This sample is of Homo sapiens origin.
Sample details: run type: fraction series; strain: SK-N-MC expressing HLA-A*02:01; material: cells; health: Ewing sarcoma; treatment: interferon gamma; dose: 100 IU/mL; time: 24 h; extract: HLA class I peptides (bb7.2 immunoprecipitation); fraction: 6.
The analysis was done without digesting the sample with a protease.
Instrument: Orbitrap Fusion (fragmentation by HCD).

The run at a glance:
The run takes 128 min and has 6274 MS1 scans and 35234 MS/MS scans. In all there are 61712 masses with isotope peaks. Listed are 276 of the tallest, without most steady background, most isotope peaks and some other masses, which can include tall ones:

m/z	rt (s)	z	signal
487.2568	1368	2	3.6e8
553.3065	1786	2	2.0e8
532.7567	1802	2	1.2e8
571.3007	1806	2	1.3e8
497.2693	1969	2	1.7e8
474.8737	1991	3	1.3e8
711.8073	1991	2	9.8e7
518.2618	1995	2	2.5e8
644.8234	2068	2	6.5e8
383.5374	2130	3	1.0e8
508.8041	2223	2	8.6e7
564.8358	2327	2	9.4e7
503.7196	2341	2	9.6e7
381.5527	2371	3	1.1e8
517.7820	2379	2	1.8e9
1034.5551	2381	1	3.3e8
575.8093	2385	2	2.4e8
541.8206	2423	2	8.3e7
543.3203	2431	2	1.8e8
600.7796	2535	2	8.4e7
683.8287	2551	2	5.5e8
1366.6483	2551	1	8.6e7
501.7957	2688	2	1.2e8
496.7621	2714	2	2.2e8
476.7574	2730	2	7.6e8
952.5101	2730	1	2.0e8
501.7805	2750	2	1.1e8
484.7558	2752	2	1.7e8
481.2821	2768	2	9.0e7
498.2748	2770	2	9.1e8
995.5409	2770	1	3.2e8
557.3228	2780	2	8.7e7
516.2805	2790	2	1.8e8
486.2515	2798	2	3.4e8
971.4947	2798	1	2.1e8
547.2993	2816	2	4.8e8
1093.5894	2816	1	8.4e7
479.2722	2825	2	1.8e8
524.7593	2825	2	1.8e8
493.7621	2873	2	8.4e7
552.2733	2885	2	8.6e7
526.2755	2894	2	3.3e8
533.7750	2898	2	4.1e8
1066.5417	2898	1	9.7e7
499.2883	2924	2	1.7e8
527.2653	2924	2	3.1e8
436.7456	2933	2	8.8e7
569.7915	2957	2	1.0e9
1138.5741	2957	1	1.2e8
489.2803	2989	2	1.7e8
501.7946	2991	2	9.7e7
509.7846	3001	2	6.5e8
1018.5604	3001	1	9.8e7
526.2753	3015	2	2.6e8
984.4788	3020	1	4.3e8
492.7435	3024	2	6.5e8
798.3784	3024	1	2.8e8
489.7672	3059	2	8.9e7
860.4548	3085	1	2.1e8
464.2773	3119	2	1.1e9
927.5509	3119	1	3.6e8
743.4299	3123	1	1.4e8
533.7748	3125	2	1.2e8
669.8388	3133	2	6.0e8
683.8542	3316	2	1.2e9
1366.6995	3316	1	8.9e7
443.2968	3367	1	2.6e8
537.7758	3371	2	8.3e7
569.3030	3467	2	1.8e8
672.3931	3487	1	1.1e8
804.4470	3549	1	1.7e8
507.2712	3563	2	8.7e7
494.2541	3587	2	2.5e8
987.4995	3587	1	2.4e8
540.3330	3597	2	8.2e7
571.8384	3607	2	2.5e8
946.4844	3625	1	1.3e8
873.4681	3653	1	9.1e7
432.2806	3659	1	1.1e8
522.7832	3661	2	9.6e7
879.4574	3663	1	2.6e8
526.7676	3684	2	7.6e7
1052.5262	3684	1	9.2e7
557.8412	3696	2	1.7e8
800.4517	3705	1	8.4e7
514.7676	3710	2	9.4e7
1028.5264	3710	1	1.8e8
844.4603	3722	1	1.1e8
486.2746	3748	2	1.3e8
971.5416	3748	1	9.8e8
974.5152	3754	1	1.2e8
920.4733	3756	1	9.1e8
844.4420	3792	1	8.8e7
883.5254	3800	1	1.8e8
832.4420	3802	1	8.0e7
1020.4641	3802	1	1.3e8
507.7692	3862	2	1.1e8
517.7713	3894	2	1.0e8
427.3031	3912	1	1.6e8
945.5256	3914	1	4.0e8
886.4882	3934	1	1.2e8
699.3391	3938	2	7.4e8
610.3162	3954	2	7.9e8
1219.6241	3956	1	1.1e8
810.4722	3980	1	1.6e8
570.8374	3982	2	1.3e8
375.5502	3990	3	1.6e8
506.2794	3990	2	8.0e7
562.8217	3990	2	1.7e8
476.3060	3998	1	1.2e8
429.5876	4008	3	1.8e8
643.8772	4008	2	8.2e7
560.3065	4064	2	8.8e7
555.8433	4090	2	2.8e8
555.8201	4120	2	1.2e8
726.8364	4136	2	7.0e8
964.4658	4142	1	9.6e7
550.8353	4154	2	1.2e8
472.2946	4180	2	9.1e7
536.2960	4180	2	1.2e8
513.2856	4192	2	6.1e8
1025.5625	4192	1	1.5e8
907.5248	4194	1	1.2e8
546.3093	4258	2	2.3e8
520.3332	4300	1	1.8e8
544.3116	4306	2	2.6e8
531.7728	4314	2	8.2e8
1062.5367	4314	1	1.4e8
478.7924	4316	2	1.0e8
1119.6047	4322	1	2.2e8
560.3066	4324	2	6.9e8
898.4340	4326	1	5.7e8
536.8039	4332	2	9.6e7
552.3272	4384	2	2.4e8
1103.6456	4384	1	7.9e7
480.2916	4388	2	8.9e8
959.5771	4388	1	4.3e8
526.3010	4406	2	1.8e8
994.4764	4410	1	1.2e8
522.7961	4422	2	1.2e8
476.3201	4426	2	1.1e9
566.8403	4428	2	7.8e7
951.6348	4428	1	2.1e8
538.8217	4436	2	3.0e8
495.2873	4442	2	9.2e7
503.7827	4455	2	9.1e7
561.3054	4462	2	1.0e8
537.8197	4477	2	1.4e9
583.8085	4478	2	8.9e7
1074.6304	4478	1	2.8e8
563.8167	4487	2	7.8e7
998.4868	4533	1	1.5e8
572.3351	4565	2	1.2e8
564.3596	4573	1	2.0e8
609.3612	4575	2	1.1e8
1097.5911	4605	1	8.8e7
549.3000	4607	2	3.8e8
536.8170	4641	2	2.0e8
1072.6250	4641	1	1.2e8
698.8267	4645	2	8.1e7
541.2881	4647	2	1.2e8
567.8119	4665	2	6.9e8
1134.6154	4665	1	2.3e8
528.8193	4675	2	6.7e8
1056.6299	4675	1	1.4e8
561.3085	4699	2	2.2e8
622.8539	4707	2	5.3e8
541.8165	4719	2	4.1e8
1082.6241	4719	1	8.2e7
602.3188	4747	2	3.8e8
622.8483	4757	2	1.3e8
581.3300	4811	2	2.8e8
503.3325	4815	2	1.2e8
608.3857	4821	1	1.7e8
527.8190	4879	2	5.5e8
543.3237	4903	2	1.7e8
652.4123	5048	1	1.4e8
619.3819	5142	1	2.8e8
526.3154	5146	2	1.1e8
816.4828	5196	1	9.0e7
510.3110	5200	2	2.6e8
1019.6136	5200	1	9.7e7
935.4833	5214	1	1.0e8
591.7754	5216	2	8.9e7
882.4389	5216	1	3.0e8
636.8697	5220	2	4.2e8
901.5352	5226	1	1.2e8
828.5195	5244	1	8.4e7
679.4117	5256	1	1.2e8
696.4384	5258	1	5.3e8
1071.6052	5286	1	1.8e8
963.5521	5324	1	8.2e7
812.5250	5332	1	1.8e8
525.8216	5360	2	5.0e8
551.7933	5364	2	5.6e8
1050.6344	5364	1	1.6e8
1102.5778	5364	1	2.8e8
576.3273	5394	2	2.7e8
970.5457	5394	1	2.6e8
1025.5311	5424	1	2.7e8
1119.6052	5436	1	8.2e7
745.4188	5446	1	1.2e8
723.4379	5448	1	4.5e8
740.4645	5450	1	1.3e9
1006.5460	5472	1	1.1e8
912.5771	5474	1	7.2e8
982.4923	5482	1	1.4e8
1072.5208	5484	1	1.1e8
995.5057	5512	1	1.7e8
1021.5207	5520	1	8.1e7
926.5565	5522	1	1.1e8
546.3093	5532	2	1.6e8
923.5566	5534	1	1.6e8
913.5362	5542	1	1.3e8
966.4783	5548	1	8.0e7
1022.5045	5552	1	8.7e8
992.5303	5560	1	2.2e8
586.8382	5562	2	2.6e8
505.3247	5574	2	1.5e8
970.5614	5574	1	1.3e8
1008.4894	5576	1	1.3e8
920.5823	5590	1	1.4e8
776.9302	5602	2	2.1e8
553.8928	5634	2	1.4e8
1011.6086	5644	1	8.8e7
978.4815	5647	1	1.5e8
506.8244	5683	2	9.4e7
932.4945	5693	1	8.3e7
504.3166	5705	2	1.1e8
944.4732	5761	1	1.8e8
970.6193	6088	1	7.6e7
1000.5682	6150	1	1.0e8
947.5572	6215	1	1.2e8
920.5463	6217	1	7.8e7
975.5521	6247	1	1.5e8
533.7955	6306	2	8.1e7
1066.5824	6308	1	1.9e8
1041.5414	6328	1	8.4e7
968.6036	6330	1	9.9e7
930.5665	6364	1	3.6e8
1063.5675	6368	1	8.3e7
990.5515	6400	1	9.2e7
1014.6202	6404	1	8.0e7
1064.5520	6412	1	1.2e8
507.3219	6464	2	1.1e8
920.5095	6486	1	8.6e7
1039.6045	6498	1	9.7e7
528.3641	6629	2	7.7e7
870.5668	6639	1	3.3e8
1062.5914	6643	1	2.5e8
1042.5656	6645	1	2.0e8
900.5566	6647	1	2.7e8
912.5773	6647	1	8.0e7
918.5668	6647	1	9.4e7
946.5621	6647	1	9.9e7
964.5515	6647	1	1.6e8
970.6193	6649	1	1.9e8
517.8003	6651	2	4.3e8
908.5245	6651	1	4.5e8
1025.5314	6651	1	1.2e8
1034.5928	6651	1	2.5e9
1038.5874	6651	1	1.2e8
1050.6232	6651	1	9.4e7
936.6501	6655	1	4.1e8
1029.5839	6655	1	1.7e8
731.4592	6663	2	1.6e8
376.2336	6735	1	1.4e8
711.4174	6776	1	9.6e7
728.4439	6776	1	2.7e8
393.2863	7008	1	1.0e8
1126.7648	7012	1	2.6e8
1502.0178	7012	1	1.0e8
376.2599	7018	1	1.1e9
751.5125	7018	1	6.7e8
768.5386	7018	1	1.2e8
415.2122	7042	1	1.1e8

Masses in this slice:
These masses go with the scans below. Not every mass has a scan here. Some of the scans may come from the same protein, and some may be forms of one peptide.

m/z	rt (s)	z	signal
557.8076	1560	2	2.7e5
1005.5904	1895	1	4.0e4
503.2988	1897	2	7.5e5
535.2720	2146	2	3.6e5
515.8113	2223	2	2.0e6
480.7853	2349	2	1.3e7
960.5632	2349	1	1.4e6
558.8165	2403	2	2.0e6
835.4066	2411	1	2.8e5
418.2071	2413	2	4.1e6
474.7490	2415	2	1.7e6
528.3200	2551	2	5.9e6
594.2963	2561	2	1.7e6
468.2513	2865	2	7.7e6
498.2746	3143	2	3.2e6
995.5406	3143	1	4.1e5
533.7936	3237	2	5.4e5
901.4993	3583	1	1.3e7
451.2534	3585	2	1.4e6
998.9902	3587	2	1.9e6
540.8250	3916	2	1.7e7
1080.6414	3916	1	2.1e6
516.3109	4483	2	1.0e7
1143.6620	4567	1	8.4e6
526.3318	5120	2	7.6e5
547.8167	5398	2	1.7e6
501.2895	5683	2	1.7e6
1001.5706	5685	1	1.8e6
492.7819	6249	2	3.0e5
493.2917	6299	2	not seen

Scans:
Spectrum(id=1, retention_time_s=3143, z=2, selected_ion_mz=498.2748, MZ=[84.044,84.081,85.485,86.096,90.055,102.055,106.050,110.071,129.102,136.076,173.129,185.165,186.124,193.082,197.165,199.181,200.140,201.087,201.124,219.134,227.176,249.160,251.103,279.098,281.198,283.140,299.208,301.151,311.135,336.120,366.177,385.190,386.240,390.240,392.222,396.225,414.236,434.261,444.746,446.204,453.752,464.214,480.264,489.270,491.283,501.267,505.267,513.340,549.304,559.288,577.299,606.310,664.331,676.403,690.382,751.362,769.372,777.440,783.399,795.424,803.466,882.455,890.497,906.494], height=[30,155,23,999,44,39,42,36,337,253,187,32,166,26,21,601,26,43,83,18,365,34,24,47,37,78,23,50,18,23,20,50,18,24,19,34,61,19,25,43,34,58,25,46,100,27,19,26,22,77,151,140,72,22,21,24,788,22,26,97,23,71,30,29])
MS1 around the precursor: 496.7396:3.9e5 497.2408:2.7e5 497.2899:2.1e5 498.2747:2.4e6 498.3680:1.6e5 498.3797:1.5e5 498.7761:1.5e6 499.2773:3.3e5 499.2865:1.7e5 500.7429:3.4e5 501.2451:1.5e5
Peptide: LLYDGKLSS - confident
From: Lipopolysaccharide-responsive and beige-like anchor protein (LRBA, P50851)
Peak annotations:
mz,ion
84.081,immonium K-NH3
86.096,immonium L/I
106.050,y1
136.076,immonium Y
186.124,internal-GK
193.082,y2
199.181,a2
227.176,b2
251.103,internal-YD-CO
279.098,internal-YD
299.208,internal-GKL
301.151,internal-DGK
336.120,internal-YDG
385.190,y7^2
386.240,internal-GKLS
390.240,b3
414.236,internal-DGKL
434.261,y4
464.214,internal-YDGK
489.270,precursor-H2O^2
491.283,y5
505.267,b4
606.310,y6
690.382,b6
751.362,y7-H2O
769.372,y7
803.466,b7
882.455,y8
890.497,b8
Probable second peptide in the scan: SLAKIYTEA, 2+, precursor 498.27. Ions: y1 90.055, b2 201.124, b5 513.340, b6 676.403, y7 795.424, b8 906.494

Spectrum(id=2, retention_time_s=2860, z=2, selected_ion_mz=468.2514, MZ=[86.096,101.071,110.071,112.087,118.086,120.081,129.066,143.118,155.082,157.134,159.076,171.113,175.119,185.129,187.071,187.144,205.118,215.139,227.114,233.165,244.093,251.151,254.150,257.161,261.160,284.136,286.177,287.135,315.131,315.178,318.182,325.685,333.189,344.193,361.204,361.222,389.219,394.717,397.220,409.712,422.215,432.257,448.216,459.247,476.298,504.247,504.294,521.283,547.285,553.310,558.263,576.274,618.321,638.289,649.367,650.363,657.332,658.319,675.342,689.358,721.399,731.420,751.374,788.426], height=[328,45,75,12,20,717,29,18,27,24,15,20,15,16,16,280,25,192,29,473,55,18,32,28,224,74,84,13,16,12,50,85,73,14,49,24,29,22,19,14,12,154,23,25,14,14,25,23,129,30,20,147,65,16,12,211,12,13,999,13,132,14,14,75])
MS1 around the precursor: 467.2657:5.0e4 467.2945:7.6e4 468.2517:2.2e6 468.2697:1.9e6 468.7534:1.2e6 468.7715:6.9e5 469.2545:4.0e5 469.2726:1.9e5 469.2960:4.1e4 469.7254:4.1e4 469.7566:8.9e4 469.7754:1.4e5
Peptide: FLGADASRV - confident
From: Nck-associated protein 1-like (NCKAP1L, P55160)
Peak annotations:
mz,ion
86.096,immonium L/I
101.071,internal-GA-CO
112.087,immonium R-NH3
118.086,y1
120.081,immonium F
129.066,internal-GA
143.118,internal-LG-CO
159.076,internal-AS
171.113,internal-LG
187.071,internal-AD
233.165,a2
244.093,internal-GAD
257.161,y2-NH3
261.160,b2
315.131,internal-GADA
315.178,internal-ASR
318.182,b3
344.193,y3-NH3
361.222,y3
389.219,b4
394.717,y8^2
409.712,b8^2
432.257,y4
459.247,precursor-H2O^2
504.247,b5
547.285,y5
618.321,y6
657.332,y7-H2O
658.319,y7-NH3
675.342,y7
788.426,y8
Probable second peptide in the scan: TLAPGVLHGA, 2+, precursor 468.27. Ions: b2 215.139, y3 284.136, b3 286.177, y4 397.220, y6 553.310, y7 650.363, y8 721.399

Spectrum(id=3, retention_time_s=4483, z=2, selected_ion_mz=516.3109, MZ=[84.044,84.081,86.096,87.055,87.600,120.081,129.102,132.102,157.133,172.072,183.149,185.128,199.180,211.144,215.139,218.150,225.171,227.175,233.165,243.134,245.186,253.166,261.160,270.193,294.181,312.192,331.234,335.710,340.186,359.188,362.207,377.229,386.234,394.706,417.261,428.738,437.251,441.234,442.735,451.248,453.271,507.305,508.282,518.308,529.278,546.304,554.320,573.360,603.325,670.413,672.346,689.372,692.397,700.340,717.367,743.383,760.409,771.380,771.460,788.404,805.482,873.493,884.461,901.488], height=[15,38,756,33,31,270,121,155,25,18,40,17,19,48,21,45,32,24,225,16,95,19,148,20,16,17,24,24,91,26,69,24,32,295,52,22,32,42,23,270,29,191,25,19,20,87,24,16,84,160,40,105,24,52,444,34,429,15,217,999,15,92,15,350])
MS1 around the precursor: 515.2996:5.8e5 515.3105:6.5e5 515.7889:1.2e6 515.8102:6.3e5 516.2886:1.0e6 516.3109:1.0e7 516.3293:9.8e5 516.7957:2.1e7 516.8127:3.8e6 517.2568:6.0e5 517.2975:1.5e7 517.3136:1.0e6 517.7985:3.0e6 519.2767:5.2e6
Peptide: FLTPLEIKA - confident
From: CD2-associated protein (CD2AP, Q9Y5K6)
Peak annotations:
mz,ion
84.044,immonium E-H2O
84.081,immonium K-NH3
86.096,immonium L/I
120.081,immonium F
218.150,y2
233.165,a2
261.160,b2
294.181,internal-LTP-H2O
312.192,internal-LTP
331.234,y3
335.710,y6^2
340.186,internal-PLE
362.207,b3
377.229,y7-H2O^2
386.234,y7^2
441.234,internal-TPLE
453.271,internal-PLEI
507.305,precursor-H2O^2
573.360,y5
670.413,y6
771.460,y7
Probable second peptide in the scan: RLFEGNALL, 2+, precursor 516.80. Ions: y1 132.102, y2 245.186, b2 270.193, b3 417.261, b4 546.304, b5 603.325, b6 717.367, b7 788.404, b8 901.488

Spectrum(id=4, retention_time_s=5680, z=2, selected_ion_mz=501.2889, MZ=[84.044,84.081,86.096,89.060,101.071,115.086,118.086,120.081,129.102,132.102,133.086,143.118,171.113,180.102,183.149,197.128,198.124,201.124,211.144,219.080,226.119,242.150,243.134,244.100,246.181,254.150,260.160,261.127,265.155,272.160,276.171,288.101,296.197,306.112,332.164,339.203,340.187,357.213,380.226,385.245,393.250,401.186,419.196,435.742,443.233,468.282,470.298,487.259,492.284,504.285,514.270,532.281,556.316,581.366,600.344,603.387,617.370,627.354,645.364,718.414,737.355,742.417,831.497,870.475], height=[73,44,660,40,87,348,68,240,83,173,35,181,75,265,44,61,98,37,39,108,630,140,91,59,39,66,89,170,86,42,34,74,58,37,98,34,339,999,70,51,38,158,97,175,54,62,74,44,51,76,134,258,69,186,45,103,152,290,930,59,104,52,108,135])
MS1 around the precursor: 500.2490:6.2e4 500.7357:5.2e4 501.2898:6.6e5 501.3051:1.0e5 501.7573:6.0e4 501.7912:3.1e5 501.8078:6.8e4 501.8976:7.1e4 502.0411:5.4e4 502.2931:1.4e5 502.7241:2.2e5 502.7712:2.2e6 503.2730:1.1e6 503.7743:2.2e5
Peptide: LM[Oxidation]ASLLPQL - confident
From: Nck-associated protein 1-like (NCKAP1L, P55160)
Peak annotations:
mz,ion
84.044,immonium Q-NH3
86.096,immonium L/I
101.071,immonium Q
132.102,y1
183.149,internal-LP-CO
197.128,b2-CH4SO
198.124,internal-PQ-CO
201.124,internal-SL
211.144,internal-LP
219.080,internal-M[Oxidation]A
226.119,internal-PQ
242.150,y2-H2O
243.134,y2-NH3
254.150,internal-ASL-H2O
260.160,y2
261.127,b2
272.160,internal-ASL
288.101,internal-M[Oxidation]AS-H2O
306.112,internal-M[Oxidation]AS
332.164,b3
339.203,y3-H2O
340.187,y3-NH3
357.213,y3
385.245,internal-ASLL
401.186,b4-H2O
419.196,b4
468.282,b5-CH4SO
470.298,y4
492.284,precursor-H2O^2
504.285,a5
514.270,b5-H2O
532.281,b5
581.366,b6-CH4SO
617.370,a6
627.354,b6-H2O
645.364,b6
742.417,b7
870.475,b8

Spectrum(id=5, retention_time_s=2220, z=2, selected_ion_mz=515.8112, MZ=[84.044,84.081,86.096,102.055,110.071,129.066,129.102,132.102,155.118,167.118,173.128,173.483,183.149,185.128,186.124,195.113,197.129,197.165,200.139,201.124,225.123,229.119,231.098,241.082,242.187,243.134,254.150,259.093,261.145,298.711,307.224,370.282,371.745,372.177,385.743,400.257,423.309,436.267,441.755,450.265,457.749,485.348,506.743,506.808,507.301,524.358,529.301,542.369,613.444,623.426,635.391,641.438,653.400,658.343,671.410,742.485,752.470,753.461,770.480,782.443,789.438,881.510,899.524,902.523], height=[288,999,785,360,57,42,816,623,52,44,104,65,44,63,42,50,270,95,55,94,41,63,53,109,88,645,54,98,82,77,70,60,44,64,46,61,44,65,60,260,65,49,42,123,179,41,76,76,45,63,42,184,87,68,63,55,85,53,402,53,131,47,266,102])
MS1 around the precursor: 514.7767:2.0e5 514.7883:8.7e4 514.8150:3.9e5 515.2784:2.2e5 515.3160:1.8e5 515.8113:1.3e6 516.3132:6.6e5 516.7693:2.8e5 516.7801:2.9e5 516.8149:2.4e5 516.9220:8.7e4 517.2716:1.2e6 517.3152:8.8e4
Peptide: KIKATVEEL - confident
From: Luc7-like protein 3 (LUC7L3, O95232)
Peak annotations:
mz,ion
84.044,immonium E-H2O
84.081,immonium K-NH3
86.096,immonium L/I
102.055,immonium E
132.102,y1
173.128,internal-TV-CO
200.139,internal-KA
201.124,internal-TV
229.119,internal-VE
231.098,internal-EE-CO
241.082,internal-EE-H2O
242.187,b2
243.134,y2-H2O
259.093,internal-EE
261.145,y2
370.282,b3
372.177,y3-H2O
385.743,b7^2
400.257,internal-KATV
423.309,b4-H2O
441.755,b8-NH3^2
450.265,b8^2
506.808,precursor-H2O^2
507.301,precursor-NH3^2
524.358,b5-H2O
542.369,b5
613.444,a6
623.426,b6-H2O
641.438,b6
742.485,a7
752.470,b7-H2O
770.480,b7
789.438,y7
881.510,b8-H2O
899.524,b8
902.523,y8

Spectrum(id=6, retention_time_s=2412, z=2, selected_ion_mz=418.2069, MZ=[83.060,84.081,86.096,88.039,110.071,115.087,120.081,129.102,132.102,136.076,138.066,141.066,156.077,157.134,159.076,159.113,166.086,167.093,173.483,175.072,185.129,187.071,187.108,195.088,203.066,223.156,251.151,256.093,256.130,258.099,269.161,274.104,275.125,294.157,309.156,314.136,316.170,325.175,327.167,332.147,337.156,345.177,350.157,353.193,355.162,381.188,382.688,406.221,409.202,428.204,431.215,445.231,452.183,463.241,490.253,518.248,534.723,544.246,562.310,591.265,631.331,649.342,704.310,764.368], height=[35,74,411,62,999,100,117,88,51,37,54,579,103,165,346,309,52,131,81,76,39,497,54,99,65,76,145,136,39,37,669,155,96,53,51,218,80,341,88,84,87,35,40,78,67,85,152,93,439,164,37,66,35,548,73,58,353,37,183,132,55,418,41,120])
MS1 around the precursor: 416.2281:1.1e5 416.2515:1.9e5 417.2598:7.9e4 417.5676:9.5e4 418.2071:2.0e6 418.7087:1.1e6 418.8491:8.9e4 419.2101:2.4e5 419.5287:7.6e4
Peptide: ADSVGHHL - confident
From: Transportin-1 (TNPO1, Q92973) (or a close relative)
Peak annotations:
mz,ion
86.096,immonium L/I
88.039,immonium D
110.071,immonium H
132.102,y1
159.076,a2
159.113,internal-SV-CO
167.093,internal-GH-CO
175.072,internal-DS-CO
187.071,b2
187.108,internal-SV
195.088,internal-GH
203.066,internal-DS
251.151,y2-H2O
256.093,b3-H2O
269.161,y2
274.104,b3
275.125,b6-H2O^2
294.157,internal-VGH
316.170,y6-H2O^2
325.175,y6^2
332.147,internal-GHH
355.162,b4-H2O
381.188,internal-SVGH
382.688,y7^2
406.221,y3
409.202,precursor-H2O^2
431.215,internal-VGHH
445.231,y4-H2O
463.241,y4
562.310,y5
631.331,y6-H2O
649.342,y6
704.310,b7
764.368,y7

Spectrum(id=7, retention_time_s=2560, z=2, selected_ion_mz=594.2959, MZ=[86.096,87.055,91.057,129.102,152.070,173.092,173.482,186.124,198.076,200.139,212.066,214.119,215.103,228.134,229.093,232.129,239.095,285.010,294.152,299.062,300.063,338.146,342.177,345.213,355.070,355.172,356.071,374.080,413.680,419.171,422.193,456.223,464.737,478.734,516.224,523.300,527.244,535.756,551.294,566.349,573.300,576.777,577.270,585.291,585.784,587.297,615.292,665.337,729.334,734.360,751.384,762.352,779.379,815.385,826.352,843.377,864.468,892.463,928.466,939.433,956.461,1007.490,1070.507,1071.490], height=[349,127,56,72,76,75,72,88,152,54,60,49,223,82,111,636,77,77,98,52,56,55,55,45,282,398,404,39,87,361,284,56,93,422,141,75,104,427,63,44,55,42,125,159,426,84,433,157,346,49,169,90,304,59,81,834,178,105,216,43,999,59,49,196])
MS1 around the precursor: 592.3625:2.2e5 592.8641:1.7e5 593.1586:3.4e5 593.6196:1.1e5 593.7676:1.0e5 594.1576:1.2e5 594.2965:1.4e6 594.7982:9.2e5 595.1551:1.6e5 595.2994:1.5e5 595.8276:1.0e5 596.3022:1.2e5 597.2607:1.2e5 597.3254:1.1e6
Peptide: RM[Oxidation]DPVNNINV - confident
From: Lipopolysaccharide-responsive and beige-like anchor protein (LRBA, P50851)
Peak annotations:
mz,ion
86.096,immonium L/I
87.055,immonium N
200.139,internal-NI-CO
214.119,y2-H2O
215.103,y2-NH3
228.134,internal-NI
229.093,internal-NN
232.129,y2
342.177,internal-NNI
345.213,y3
355.172,b3-CH4SO
413.680,b7-NH3^2
419.171,b3
422.193,b7^2
456.223,internal-NNIN
478.734,b8^2
516.224,b4
527.244,b9-NH3^2
535.756,b9^2
551.294,b5-CH4SO
573.300,y5
585.291,precursor-H2O^2
585.784,precursor-NH3^2
587.297,a5
615.292,b5
665.337,b6-CH4SO
729.334,b6
779.379,b7-CH4SO
815.385,a7
826.352,b7-NH3
843.377,b7
892.463,b8-CH4SO
928.466,a8
939.433,b8-NH3
956.461,b8
1070.507,b9

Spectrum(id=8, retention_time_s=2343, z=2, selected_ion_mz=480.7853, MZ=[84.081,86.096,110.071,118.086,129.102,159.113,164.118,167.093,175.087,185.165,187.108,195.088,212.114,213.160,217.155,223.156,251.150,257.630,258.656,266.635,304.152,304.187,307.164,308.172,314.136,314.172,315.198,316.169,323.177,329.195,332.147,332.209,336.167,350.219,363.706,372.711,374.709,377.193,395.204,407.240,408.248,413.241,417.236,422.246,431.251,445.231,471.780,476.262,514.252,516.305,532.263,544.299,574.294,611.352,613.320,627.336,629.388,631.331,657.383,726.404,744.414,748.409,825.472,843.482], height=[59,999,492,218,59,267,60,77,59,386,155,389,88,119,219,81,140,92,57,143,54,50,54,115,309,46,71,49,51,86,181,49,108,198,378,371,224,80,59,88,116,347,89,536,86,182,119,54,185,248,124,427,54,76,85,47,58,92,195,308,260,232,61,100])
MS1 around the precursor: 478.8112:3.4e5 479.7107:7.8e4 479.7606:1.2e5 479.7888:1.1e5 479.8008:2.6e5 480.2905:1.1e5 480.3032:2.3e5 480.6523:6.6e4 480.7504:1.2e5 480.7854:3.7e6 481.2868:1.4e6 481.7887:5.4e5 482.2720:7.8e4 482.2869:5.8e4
Peptide: VLHGHISVV - confident
From: Ankyrin repeat and BTB/POZ domain-containing protein 2 (ABTB2, Q8N961)
Peak annotations:
mz,ion
86.096,immonium L/I
110.071,immonium H
118.086,y1
159.113,internal-SV-CO
167.093,internal-HG-CO
185.165,a2
187.108,internal-SV
195.088,internal-HG
213.160,b2
217.155,y2
223.156,internal-LH-CO
251.150,internal-LH
304.187,y3
308.172,internal-LHG
329.195,b6^2
332.147,internal-HGH
332.209,b3-H2O
350.219,b3
363.706,b7-H2O^2
372.711,b7^2
374.709,y7^2
395.204,internal-GHIS
407.240,b4
413.241,b8-H2O^2
422.246,b8^2
431.251,y8^2
445.231,internal-LHGH
471.780,precursor-H2O^2
516.305,a5
544.299,b5
611.352,y6
629.388,a6
657.383,b6
726.404,b7-H2O
744.414,b7
748.409,y7
825.472,b8-H2O
843.482,b8

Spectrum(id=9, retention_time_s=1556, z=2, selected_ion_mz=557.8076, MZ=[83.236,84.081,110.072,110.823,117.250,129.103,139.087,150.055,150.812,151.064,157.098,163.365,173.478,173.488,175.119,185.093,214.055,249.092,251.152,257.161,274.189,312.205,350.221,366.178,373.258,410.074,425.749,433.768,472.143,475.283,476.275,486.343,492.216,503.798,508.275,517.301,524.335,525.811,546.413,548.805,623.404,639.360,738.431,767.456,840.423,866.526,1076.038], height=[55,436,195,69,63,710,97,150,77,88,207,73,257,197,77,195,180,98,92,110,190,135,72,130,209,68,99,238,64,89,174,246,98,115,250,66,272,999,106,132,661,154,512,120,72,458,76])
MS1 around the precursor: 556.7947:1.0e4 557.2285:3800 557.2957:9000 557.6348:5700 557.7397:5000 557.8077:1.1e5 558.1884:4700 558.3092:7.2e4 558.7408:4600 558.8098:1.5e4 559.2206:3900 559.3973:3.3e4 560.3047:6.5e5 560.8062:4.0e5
Peptide: TM[Oxidation]KDHLVRV - confident
From: Lipopolysaccharide-responsive and beige-like anchor protein (LRBA, P50851)
Peak annotations:
mz,ion
84.081,immonium K-NH3
110.072,immonium H
185.093,b2-CH4SO
249.092,b2
257.161,y2-NH3
274.189,y2
312.205,y5^2
350.221,internal-HLV
366.178,internal-DHL
373.258,y3
433.768,y7^2
486.343,y4
492.216,b4
525.811,precursor-CH4SO^2
548.805,precursor-H2O^2
623.404,y5
738.431,y6
866.526,y7

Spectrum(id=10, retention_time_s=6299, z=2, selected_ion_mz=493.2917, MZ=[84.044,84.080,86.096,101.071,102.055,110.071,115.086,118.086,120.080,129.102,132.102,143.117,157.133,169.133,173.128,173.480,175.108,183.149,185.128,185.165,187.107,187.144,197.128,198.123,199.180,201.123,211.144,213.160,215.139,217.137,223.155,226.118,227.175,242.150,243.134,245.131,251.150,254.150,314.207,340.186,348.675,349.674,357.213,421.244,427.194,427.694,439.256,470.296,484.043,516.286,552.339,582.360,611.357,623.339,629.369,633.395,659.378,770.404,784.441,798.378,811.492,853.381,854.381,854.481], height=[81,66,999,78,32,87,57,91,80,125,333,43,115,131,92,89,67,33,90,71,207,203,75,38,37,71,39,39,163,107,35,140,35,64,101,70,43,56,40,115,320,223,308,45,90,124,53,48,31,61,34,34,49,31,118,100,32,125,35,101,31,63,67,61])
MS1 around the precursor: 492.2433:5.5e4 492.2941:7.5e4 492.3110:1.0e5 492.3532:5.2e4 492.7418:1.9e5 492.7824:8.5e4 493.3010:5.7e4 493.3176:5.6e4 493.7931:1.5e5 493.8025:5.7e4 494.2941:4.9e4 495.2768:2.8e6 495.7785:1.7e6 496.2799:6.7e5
Relative to scan 4, the neutral mass is about 15.99 Da lighter. Recurring here: that scan's y1, y3 and y4. Moved by the same mass: scan 4's b2 to 245.131, b5 to 516.286, b6 to 629.369, b8 to 854.481.
Peptide: LMASLLPQL - confident
From: Nck-associated protein 1-like (NCKAP1L, P55160)
Peak annotations:
mz,ion
84.044,immonium Q-NH3
86.096,immonium L/I
101.071,immonium Q
132.102,y1
217.137,a2
242.150,y2-H2O
243.134,y2-NH3
245.131,b2
314.207,internal-SLL
340.186,y3-NH3
357.213,y3
470.296,y4
516.286,b5
611.357,b6-H2O
629.369,b6
854.481,b8

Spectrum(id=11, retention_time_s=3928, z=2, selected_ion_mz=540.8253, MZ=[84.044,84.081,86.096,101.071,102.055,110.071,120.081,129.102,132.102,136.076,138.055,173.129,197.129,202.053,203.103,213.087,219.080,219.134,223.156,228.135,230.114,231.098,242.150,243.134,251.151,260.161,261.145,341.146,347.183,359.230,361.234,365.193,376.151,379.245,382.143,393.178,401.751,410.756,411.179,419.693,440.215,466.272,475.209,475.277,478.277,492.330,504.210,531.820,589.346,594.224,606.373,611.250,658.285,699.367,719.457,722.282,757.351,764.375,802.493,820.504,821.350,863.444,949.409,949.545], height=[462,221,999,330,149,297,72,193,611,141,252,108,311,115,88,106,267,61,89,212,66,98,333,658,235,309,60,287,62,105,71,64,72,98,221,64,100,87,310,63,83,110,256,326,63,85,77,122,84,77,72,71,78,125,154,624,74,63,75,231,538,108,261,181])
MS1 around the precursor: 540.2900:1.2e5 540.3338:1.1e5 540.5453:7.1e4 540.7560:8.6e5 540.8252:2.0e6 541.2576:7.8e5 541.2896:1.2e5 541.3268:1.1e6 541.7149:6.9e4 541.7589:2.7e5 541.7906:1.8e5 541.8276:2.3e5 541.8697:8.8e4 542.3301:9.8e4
Peptide: KLHLNLTEL - confident
From: Nck-associated protein 1-like (NCKAP1L, P55160)
Peak annotations:
mz,ion
84.044,immonium E-H2O
84.081,immonium K-NH3
86.096,immonium L/I
102.055,immonium E
110.071,immonium H
132.102,y1
243.134,y2-H2O
261.145,y2
361.234,b3-H2O
365.193,internal-HLN
379.245,b3
401.751,b7-H2O^2
410.756,b7^2
466.272,b8-H2O^2
475.277,y4
478.277,internal-LHLN
492.330,b4
531.820,precursor-H2O^2
589.346,b5-NH3
606.373,b5
719.457,b6
802.493,b7-H2O
820.504,b7
949.545,b8
Probable second peptide in the scan: AM[Oxidation]YPDQVQL, 2+, precursor 540.76. Ions: b2 219.080, y2 260.161, y3 359.230, b3 382.143, b5 594.224, y6 699.367, b6 722.282, b7 821.350, b8 949.409

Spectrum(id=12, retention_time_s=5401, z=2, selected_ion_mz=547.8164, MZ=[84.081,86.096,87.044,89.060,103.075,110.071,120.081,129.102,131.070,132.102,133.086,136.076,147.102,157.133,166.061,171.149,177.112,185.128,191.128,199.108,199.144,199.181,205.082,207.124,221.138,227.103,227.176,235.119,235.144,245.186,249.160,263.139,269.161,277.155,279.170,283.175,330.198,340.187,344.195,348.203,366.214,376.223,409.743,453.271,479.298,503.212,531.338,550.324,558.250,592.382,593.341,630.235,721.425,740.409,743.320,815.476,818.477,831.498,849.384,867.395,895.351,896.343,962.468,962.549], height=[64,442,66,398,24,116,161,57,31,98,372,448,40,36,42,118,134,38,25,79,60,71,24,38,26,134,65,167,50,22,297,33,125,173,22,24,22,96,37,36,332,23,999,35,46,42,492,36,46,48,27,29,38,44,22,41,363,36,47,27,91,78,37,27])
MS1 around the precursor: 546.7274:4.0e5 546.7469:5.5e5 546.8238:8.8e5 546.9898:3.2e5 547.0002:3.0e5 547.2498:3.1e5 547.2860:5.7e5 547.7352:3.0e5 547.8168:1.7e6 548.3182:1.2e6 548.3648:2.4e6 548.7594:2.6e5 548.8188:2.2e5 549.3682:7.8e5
Peptide: YLPELIPHL - confident
From: Transportin-1 (TNPO1, Q92973) (or a close relative)
Peak annotations:
mz,ion
86.096,immonium L/I
110.071,immonium H
132.102,y1
136.076,immonium Y
199.108,internal-PE-CO
199.181,internal-LI-CO
207.124,internal-PH-CO
227.103,internal-PE
227.176,internal-LI
235.119,internal-PH
249.160,a2
269.161,y2
277.155,b2
340.187,internal-LPE
348.203,y3-H2O
366.214,y3
409.743,y7^2
453.271,internal-LPEL
479.298,y4
550.324,internal-PELIP
592.382,y5
721.425,y6
818.477,y7

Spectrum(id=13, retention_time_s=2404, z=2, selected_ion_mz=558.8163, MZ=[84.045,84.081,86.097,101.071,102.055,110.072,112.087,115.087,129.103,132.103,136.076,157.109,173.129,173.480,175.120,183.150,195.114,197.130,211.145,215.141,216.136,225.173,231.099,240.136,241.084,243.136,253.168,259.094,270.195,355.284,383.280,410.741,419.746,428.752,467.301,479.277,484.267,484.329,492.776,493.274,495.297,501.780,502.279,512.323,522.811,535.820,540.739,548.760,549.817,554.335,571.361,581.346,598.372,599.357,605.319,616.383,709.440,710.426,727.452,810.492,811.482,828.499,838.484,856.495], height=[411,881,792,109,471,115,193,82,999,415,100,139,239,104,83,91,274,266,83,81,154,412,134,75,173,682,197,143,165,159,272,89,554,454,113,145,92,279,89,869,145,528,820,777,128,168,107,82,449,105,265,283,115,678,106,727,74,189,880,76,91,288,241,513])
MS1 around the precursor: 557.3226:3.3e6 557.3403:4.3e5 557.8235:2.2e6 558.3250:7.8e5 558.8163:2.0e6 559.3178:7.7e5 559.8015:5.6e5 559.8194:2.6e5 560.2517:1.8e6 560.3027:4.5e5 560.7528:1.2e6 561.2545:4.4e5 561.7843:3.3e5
Peptide: RLLESKEEL - confident
From: Small COPII coat GTPase SAR1B (SAR1B, Q9Y6B6)
Peak annotations:
mz,ion
84.045,immonium E-H2O
84.081,immonium K-NH3
86.097,immonium L/I
102.055,immonium E
112.087,immonium R-NH3
132.103,y1
216.136,internal-SK
231.099,internal-EE-CO
241.084,internal-EE-H2O
243.136,y2-H2O
253.168,b2-NH3
259.094,internal-EE
270.195,b2
355.284,a3
383.280,b3
419.746,b7-H2O^2
428.752,b7^2
484.267,b8-H2O^2
484.329,a4
493.274,b8^2
495.297,b4-NH3
512.323,b4
549.817,precursor-H2O^2
571.361,a5
581.346,b5-H2O
599.357,b5
605.319,y5
709.440,b6-H2O
710.426,b6-NH3
727.452,b6
828.499,a7
838.484,b7-H2O
856.495,b7

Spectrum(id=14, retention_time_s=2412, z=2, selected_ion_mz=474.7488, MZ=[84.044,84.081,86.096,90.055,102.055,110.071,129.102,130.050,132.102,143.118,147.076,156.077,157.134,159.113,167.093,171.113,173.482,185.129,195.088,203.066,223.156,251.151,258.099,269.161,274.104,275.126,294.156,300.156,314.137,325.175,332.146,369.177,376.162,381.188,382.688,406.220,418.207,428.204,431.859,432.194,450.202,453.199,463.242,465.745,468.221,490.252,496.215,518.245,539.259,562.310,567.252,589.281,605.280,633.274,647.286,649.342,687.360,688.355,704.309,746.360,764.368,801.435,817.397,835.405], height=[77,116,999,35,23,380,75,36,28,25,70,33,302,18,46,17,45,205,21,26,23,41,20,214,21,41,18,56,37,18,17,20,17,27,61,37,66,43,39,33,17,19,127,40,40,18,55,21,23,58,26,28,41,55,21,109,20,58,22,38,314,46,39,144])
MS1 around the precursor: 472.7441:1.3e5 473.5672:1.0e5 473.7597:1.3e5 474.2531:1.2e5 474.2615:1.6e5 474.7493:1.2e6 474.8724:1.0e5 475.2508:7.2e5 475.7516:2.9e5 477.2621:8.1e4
Relative to scan 6, this peptide measures about 113.08 Da heavier. Recurring here: scan 6's y2, y3, y4, y5, y6, y6^2, y7 and y7^2. Shifted by that mass: scan 6's b2 to 300.156 (b3 here), b7 to 817.397 (b8 here).
Peptide: LADSVGHHL - confident
From: Transportin-1 (TNPO1, Q92973) (or a close relative)
Peak annotations:
mz,ion
86.096,immonium L/I
110.071,immonium H
132.102,y1
157.134,a2
167.093,internal-GH-CO
185.129,b2
195.088,internal-GH
203.066,internal-DS
251.151,y2-H2O
269.161,y2
274.104,internal-ADS
275.126,internal-HH
294.156,internal-VGH
300.156,b3
325.175,y6^2
332.146,internal-GHH
369.177,b4-H2O
381.188,internal-SVGH
382.688,y7^2
406.220,y3
418.207,y8^2
463.242,y4
465.745,precursor-H2O^2
562.310,y5
649.342,y6
746.360,y7-H2O
764.368,y7
817.397,b8
835.405,y8

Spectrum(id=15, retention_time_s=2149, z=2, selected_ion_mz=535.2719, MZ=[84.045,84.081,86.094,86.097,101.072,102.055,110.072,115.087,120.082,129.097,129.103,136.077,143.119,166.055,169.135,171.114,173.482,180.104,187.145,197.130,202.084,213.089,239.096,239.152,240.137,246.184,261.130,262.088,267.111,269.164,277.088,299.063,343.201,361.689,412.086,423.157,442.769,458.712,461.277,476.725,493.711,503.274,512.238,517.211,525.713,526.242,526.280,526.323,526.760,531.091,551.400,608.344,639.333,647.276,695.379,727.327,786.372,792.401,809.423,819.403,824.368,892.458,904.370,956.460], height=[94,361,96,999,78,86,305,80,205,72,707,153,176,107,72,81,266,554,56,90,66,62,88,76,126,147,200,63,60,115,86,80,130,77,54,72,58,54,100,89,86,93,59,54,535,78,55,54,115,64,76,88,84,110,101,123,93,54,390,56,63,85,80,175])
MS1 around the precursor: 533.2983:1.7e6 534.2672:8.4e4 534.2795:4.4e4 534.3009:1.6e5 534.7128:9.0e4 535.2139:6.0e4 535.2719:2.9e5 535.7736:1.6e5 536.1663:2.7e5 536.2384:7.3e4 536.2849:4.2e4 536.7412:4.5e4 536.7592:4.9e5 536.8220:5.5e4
Peptide: IM[Oxidation]NSFSQKV - confident
From: Transmembrane protein 131 (TMEM131, Q92545)
Peak annotations:
mz,ion
84.045,immonium Q-NH3
84.081,immonium K-NH3
86.097,immonium L/I
101.072,immonium Q
120.082,immonium F
197.130,b2-CH4SO
246.184,y2
261.130,b2
461.277,y4
503.274,precursor-CH4SO^2
526.760,precursor-NH3^2
608.344,y5
695.379,y6
792.401,y7-NH3
809.423,y7
824.368,b7
892.458,y8-CH4SO
956.460,y8

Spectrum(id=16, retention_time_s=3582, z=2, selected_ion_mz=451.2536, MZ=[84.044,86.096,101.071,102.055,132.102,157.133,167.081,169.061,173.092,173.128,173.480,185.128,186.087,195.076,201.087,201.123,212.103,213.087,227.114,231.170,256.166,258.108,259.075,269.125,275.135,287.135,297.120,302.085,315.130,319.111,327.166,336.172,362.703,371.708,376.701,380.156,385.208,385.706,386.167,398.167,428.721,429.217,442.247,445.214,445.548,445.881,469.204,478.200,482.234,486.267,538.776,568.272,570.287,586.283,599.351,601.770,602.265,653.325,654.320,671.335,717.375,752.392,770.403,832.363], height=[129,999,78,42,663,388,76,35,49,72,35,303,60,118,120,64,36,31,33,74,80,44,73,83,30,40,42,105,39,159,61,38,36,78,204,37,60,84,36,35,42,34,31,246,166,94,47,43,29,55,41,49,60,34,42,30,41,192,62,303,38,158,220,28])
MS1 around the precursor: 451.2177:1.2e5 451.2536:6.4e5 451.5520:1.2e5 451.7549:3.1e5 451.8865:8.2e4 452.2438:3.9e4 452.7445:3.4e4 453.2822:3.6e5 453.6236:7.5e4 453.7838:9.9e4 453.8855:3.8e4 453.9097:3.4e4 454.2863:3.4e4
Peptide: ALAEGQTVL - confident
From: E3 ubiquitin-protein ligase RNF19B (RNF19B, Q6ZMZ0)
Peak annotations:
mz,ion
84.044,immonium E-H2O
86.096,immonium L/I
101.071,immonium Q
102.055,immonium E
132.102,y1
157.133,a2
173.092,internal-AE-CO
173.128,internal-TV-CO
185.128,b2
186.087,internal-GQ
201.087,internal-AE
201.123,internal-TV
231.170,y2
256.166,b3
258.108,internal-AEG
269.125,internal-GQT-H2O
287.135,internal-GQT
297.120,internal-EGQ-H2O
315.130,internal-EGQ
385.208,b4
386.167,internal-AEGQ
442.247,precursor-H2O^2
570.287,b6
653.325,b7-H2O
671.335,b7
717.375,y7
752.392,b8-H2O
770.403,b8

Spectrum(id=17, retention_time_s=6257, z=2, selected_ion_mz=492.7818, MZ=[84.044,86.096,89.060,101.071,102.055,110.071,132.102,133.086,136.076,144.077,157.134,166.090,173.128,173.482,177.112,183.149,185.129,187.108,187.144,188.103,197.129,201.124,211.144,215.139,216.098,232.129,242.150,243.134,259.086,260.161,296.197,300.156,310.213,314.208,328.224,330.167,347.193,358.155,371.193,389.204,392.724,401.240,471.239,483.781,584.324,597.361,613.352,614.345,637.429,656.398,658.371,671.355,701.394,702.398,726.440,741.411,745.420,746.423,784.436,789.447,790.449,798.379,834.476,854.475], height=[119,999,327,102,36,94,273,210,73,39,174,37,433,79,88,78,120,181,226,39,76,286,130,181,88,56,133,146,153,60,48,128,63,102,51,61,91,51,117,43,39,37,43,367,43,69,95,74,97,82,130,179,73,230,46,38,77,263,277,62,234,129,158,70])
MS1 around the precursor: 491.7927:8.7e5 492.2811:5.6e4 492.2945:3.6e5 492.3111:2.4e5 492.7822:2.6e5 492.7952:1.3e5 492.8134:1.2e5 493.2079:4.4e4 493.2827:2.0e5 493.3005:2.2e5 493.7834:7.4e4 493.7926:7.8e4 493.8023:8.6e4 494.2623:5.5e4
Peptide: SLLSLLVHC - confident
From: Integrator complex subunit 5 (INTS5, Q6P9B9)
Peak annotations:
mz,ion
86.096,immonium L/I
110.071,immonium H
173.128,a2
201.124,b2
259.086,y2
296.197,b3-H2O
314.208,b3
358.155,y3
392.724,y7^2
401.240,b4
471.239,y4
483.781,precursor-H2O^2
584.324,y5
671.355,y6
784.436,y7
Probable second peptide in the scan: TLLPLVSQI, 2+, precursor 492.31. Ions: y1 132.102, b2 215.139, y2 260.161, b3 328.224, y3 347.193, b6 637.429, y6 656.398

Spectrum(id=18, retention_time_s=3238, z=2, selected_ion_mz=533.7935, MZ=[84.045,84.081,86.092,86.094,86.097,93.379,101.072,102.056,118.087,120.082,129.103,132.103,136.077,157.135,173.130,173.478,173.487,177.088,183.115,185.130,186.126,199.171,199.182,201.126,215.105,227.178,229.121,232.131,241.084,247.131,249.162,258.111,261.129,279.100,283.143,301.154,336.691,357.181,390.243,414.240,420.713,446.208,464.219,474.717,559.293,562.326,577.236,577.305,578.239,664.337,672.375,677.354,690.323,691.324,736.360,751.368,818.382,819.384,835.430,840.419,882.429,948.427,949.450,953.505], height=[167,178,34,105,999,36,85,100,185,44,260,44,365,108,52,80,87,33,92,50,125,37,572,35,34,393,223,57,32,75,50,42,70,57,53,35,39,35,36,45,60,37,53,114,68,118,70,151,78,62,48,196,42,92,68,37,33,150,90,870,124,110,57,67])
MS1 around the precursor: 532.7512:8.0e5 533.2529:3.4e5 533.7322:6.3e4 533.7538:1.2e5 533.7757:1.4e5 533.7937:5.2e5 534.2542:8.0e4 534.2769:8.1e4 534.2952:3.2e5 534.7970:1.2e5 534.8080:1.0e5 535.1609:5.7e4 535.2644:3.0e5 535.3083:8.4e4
Relative to scan 1, the neutral mass is about 71.04 Da heavier. Shared peaks include scan 1's b2 and b3. Shifted by that mass, divided by the ion's charge: scan 1's y1 to 177.088 (y2 here), y5 to 562.326 (y6 here), y6 to 677.354 (y7 here), y7 to 840.419 (y8 here), y7^2 to 420.713 (y8^2 here).
Peptide: LLYDGKLSSA - confident
From: Lipopolysaccharide-responsive and beige-like anchor protein (LRBA, P50851)
Peak annotations:
mz,ion
84.081,immonium K-NH3
86.097,immonium L/I
136.077,immonium Y
173.130,internal-LS-CO
177.088,y2
183.115,internal-LS-H2O
186.126,internal-GK
199.182,a2
201.126,internal-LS
227.178,b2
279.100,internal-YD
301.154,internal-DGK
336.691,b6-H2O^2
390.243,b3
414.240,internal-DGKL
420.713,y8^2
464.219,internal-YDGK
562.326,y6
672.375,b6-H2O
677.354,y7
840.419,y8
953.505,y9

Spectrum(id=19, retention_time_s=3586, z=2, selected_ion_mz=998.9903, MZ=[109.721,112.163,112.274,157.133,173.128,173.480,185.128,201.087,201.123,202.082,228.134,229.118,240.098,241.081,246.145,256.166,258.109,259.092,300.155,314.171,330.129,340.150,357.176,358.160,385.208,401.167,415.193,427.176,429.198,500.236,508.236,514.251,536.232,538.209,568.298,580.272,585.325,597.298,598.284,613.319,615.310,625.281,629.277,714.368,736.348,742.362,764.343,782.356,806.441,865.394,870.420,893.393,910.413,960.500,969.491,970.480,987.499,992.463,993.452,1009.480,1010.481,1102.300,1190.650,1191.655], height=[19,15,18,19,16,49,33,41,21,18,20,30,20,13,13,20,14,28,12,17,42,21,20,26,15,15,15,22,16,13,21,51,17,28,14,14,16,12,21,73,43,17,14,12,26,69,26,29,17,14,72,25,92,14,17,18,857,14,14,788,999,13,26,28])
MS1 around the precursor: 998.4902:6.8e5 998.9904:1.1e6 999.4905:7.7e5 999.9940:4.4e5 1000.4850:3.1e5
Peptide: no reliable match

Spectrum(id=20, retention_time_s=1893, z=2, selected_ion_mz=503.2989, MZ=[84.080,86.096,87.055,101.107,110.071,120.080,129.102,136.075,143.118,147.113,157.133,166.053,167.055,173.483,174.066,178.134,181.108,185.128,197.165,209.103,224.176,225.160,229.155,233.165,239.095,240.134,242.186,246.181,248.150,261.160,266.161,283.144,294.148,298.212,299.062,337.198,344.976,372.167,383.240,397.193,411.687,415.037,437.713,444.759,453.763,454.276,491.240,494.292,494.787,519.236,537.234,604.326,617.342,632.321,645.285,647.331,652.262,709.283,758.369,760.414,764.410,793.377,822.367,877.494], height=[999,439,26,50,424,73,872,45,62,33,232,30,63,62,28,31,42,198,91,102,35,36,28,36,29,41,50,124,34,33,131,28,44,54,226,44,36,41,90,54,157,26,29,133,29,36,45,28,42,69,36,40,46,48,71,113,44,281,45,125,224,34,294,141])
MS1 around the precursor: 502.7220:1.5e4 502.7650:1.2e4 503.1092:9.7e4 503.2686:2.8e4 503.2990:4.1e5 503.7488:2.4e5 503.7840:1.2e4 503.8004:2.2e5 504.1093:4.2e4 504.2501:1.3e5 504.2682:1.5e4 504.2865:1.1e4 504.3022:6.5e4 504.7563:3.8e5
Peptide: KLFYAHKV - confident
From: Ankyrin repeat and BTB/POZ domain-containing protein 2 (ABTB2, Q8N961)
Peak annotations:
mz,ion
84.080,immonium K-NH3
86.096,immonium L/I
101.107,a1
110.071,immonium H
120.080,immonium F
136.075,immonium Y
224.176,b2-H2O
225.160,b2-NH3
229.155,y2-NH3
242.186,b2
246.181,y2
337.198,internal-AHK
372.167,internal-YAH
383.240,y3
444.759,b7^2
454.276,y4
494.292,precursor-H2O^2
494.787,precursor-NH3^2
519.236,internal-FYAH
617.342,y5
760.414,b6
764.410,y6
877.494,y7
Probable second peptide in the scan: ALLGDNEKM[Oxidation], 2+, precursor 503.75. Ions: y1 166.053, b2 185.128, y2 294.148, b3 298.212, y4 537.234, y5 652.262, y6 709.283, y7 822.367

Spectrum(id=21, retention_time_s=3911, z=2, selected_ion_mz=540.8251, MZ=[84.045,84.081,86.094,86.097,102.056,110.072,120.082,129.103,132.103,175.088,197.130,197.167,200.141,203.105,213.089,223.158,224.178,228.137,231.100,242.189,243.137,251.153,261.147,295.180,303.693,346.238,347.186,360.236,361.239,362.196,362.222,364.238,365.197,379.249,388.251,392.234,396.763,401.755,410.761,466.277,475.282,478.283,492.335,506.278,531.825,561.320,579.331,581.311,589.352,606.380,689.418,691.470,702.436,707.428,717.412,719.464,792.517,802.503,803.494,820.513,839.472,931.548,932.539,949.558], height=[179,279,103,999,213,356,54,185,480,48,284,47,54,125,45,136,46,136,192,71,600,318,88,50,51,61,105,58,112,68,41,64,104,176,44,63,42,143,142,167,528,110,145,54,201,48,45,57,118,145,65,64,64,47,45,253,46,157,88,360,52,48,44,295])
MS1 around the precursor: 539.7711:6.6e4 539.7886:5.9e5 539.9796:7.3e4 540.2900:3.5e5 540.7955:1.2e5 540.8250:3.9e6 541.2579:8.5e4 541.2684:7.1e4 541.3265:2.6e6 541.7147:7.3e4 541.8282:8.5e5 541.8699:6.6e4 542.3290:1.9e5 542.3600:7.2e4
The same precursor as scan 11 and at about the same time. Shared peaks include that scan's b5, b6, b7, b7^2, b8, y1, y2 and y4.
Peptide: KLHLNLTEL - confident
From: Nck-associated protein 1-like (NCKAP1L, P55160)
Peak annotations:
mz,ion
84.045,immonium E-H2O
84.081,immonium K-NH3
86.097,immonium L/I
102.056,immonium E
110.072,immonium H
132.103,y1
200.141,internal-LN-CO
203.105,internal-TE-CO
213.089,internal-TE-H2O
223.158,internal-LH-CO
224.178,b2-H2O
228.137,internal-LN
231.100,internal-TE
242.189,b2
243.137,y2-H2O
251.153,internal-LH
261.147,y2
295.180,b5-NH3^2
303.693,b5^2
360.236,b6^2
361.239,b3-H2O
362.196,y3
362.222,b3-NH3
364.238,internal-LHL
365.197,internal-HLN
379.249,b3
401.755,b7-H2O^2
410.761,b7^2
466.277,b8-H2O^2
475.282,y4
478.283,internal-LHLN
492.335,b4
531.825,precursor-H2O^2
589.352,b5-NH3
606.380,b5
691.470,a6
702.436,b6-NH3
719.464,b6
792.517,a7
802.503,b7-H2O
803.494,b7-NH3
820.513,b7
839.472,y7
931.548,b8-H2O
932.539,b8-NH3
949.558,b8

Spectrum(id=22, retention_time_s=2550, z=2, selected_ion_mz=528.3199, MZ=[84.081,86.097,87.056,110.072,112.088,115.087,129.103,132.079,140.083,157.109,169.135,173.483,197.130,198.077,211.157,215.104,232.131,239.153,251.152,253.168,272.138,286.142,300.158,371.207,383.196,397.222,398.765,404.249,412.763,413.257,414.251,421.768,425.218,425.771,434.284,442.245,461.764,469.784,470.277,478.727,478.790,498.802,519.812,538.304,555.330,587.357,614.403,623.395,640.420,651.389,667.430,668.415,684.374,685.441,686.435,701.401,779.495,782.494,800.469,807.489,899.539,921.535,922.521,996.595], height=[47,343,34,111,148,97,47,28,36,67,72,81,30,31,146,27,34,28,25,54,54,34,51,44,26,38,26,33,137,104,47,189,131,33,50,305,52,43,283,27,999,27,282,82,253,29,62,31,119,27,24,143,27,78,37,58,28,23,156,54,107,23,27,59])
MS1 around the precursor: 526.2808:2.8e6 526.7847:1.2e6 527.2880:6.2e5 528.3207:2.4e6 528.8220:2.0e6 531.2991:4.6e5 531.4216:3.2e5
Peptide: RVGEIIRNV - confident
From: CD2-associated protein (CD2AP, Q9Y5K6)
Peak annotations:
mz,ion
86.097,immonium L/I
87.056,immonium N
112.088,immonium R-NH3
215.104,y2-NH3
232.131,y2
239.153,b2-NH3
286.142,internal-VGE
300.158,internal-GEI
371.207,y3-NH3
404.249,b7-NH3^2
412.763,b7^2
414.251,a4
425.218,b4-NH3
442.245,b4
469.784,b8^2
519.812,precursor-NH3^2
538.304,b5-NH3
555.330,b5
614.403,y5
640.420,a6
651.389,b6-NH3
668.415,b6
800.469,y7
807.489,b7-NH3
899.539,y8
921.535,b8-NH3

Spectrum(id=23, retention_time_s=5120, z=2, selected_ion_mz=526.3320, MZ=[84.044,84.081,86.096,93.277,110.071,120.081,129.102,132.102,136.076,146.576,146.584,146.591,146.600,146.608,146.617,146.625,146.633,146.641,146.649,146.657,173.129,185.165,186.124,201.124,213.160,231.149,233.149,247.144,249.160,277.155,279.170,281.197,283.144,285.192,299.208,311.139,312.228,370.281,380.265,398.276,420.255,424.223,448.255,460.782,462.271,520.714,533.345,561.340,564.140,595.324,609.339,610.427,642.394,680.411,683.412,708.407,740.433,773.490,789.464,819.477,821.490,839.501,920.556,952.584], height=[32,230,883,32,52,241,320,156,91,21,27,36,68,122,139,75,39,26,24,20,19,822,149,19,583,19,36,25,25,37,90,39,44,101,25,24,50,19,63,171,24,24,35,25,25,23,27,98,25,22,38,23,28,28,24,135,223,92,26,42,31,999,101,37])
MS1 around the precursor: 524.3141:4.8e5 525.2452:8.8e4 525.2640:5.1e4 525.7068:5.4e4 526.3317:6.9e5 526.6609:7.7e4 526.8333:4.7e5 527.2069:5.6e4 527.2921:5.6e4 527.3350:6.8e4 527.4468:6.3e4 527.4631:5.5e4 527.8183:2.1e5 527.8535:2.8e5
Peptide: VIVGKIYFL - confident
From: Vacuolar protein sorting-associated protein 26B (VPS26B, Q4G0F5) (or a close relative)
Peak annotations:
mz,ion
84.081,immonium K-NH3
86.096,immonium L/I
120.081,immonium F
132.102,y1
136.076,immonium Y
185.165,a2
186.124,internal-GK
213.160,b2
249.160,internal-IY-CO
277.155,internal-IY
279.170,y2
283.144,internal-YF-CO
285.192,internal-VGK
299.208,internal-GKI
311.139,internal-YF
312.228,b3
398.276,internal-IVGK
420.255,y7^2
424.223,y3-H2O
460.782,b8^2
462.271,internal-GKIY
610.427,b6
683.412,y5
740.433,y6
773.490,b7
839.501,y7
920.556,b8
952.584,y8

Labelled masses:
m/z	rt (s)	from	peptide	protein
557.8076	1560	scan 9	TM[Oxidation]KDHLVRV	LRBA
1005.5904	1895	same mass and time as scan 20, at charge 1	KLFYAHKV	ABTB2
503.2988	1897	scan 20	KLFYAHKV	ABTB2
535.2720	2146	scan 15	IM[Oxidation]NSFSQKV	TMEM131
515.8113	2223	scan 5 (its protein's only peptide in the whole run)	KIKATVEEL	LUC7L3 (rests on one peptide)
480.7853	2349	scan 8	VLHGHISVV	ABTB2
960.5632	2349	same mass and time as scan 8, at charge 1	VLHGHISVV	ABTB2
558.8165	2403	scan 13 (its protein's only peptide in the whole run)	RLLESKEEL	SAR1B (rests on one peptide)
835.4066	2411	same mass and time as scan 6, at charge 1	ADSVGHHL	TNPO1 (or a close relative)
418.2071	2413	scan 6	ADSVGHHL	TNPO1 (or a close relative)
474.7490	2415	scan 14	LADSVGHHL	TNPO1 (or a close relative)
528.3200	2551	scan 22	RVGEIIRNV	CD2AP
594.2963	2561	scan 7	RM[Oxidation]DPVNNINV	LRBA
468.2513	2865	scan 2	FLGADASRV	NCKAP1L
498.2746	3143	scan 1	LLYDGKLSS	LRBA
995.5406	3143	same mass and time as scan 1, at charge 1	LLYDGKLSS	LRBA
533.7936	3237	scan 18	LLYDGKLSSA	LRBA
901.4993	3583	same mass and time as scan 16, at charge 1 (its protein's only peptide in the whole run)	ALAEGQTVL	RNF19B (rests on one peptide)
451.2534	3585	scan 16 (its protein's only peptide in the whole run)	ALAEGQTVL	RNF19B (rests on one peptide)
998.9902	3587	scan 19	unknown	-
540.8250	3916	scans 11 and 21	KLHLNLTEL	NCKAP1L
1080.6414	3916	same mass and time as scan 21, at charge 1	KLHLNLTEL	NCKAP1L
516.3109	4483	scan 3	FLTPLEIKA	CD2AP
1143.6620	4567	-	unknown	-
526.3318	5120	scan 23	VIVGKIYFL	VPS26B (or a close relative)
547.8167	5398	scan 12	YLPELIPHL	TNPO1 (or a close relative)
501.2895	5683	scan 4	LM[Oxidation]ASLLPQL	NCKAP1L
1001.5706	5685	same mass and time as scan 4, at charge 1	LM[Oxidation]ASLLPQL	NCKAP1L
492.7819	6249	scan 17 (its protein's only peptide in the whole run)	SLLSLLVHC	INTS5 (rests on one peptide)
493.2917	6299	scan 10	LMASLLPQL	NCKAP1L

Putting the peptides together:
- Scans 1, 7, 9 and 18: 4 peptides of Lipopolysaccharide-responsive and beige-like anchor protein (LRBA, P50851). These scans cover residues 238-247, 407-416 and 1887-1895 of its 2863 residues.
- Scans 2, 4, 10, 11 and 21: 3 peptides of Nck-associated protein 1-like (NCKAP1L, P55160). These scans cover residues 678-686, 757-765 and 890-898 of its 1127 residues.
- Scans 3 and 22: 2 peptides of CD2-associated protein (CD2AP, Q9Y5K6). These scans cover residues 21-29 and 563-571 of its 639 residues.
- Scans 6, 12 and 14: 3 peptides of Transportin-1 (TNPO1, Q92973). These scans cover residues 443-451 and 556-564 of its 898 residues. Each could also come from a close relative.
- Scans 8 and 20: 2 peptides of Ankyrin repeat and BTB/POZ domain-containing protein 2 (ABTB2, Q8N961). These scans cover residues 576-584 and 854-861 of its 1025 residues.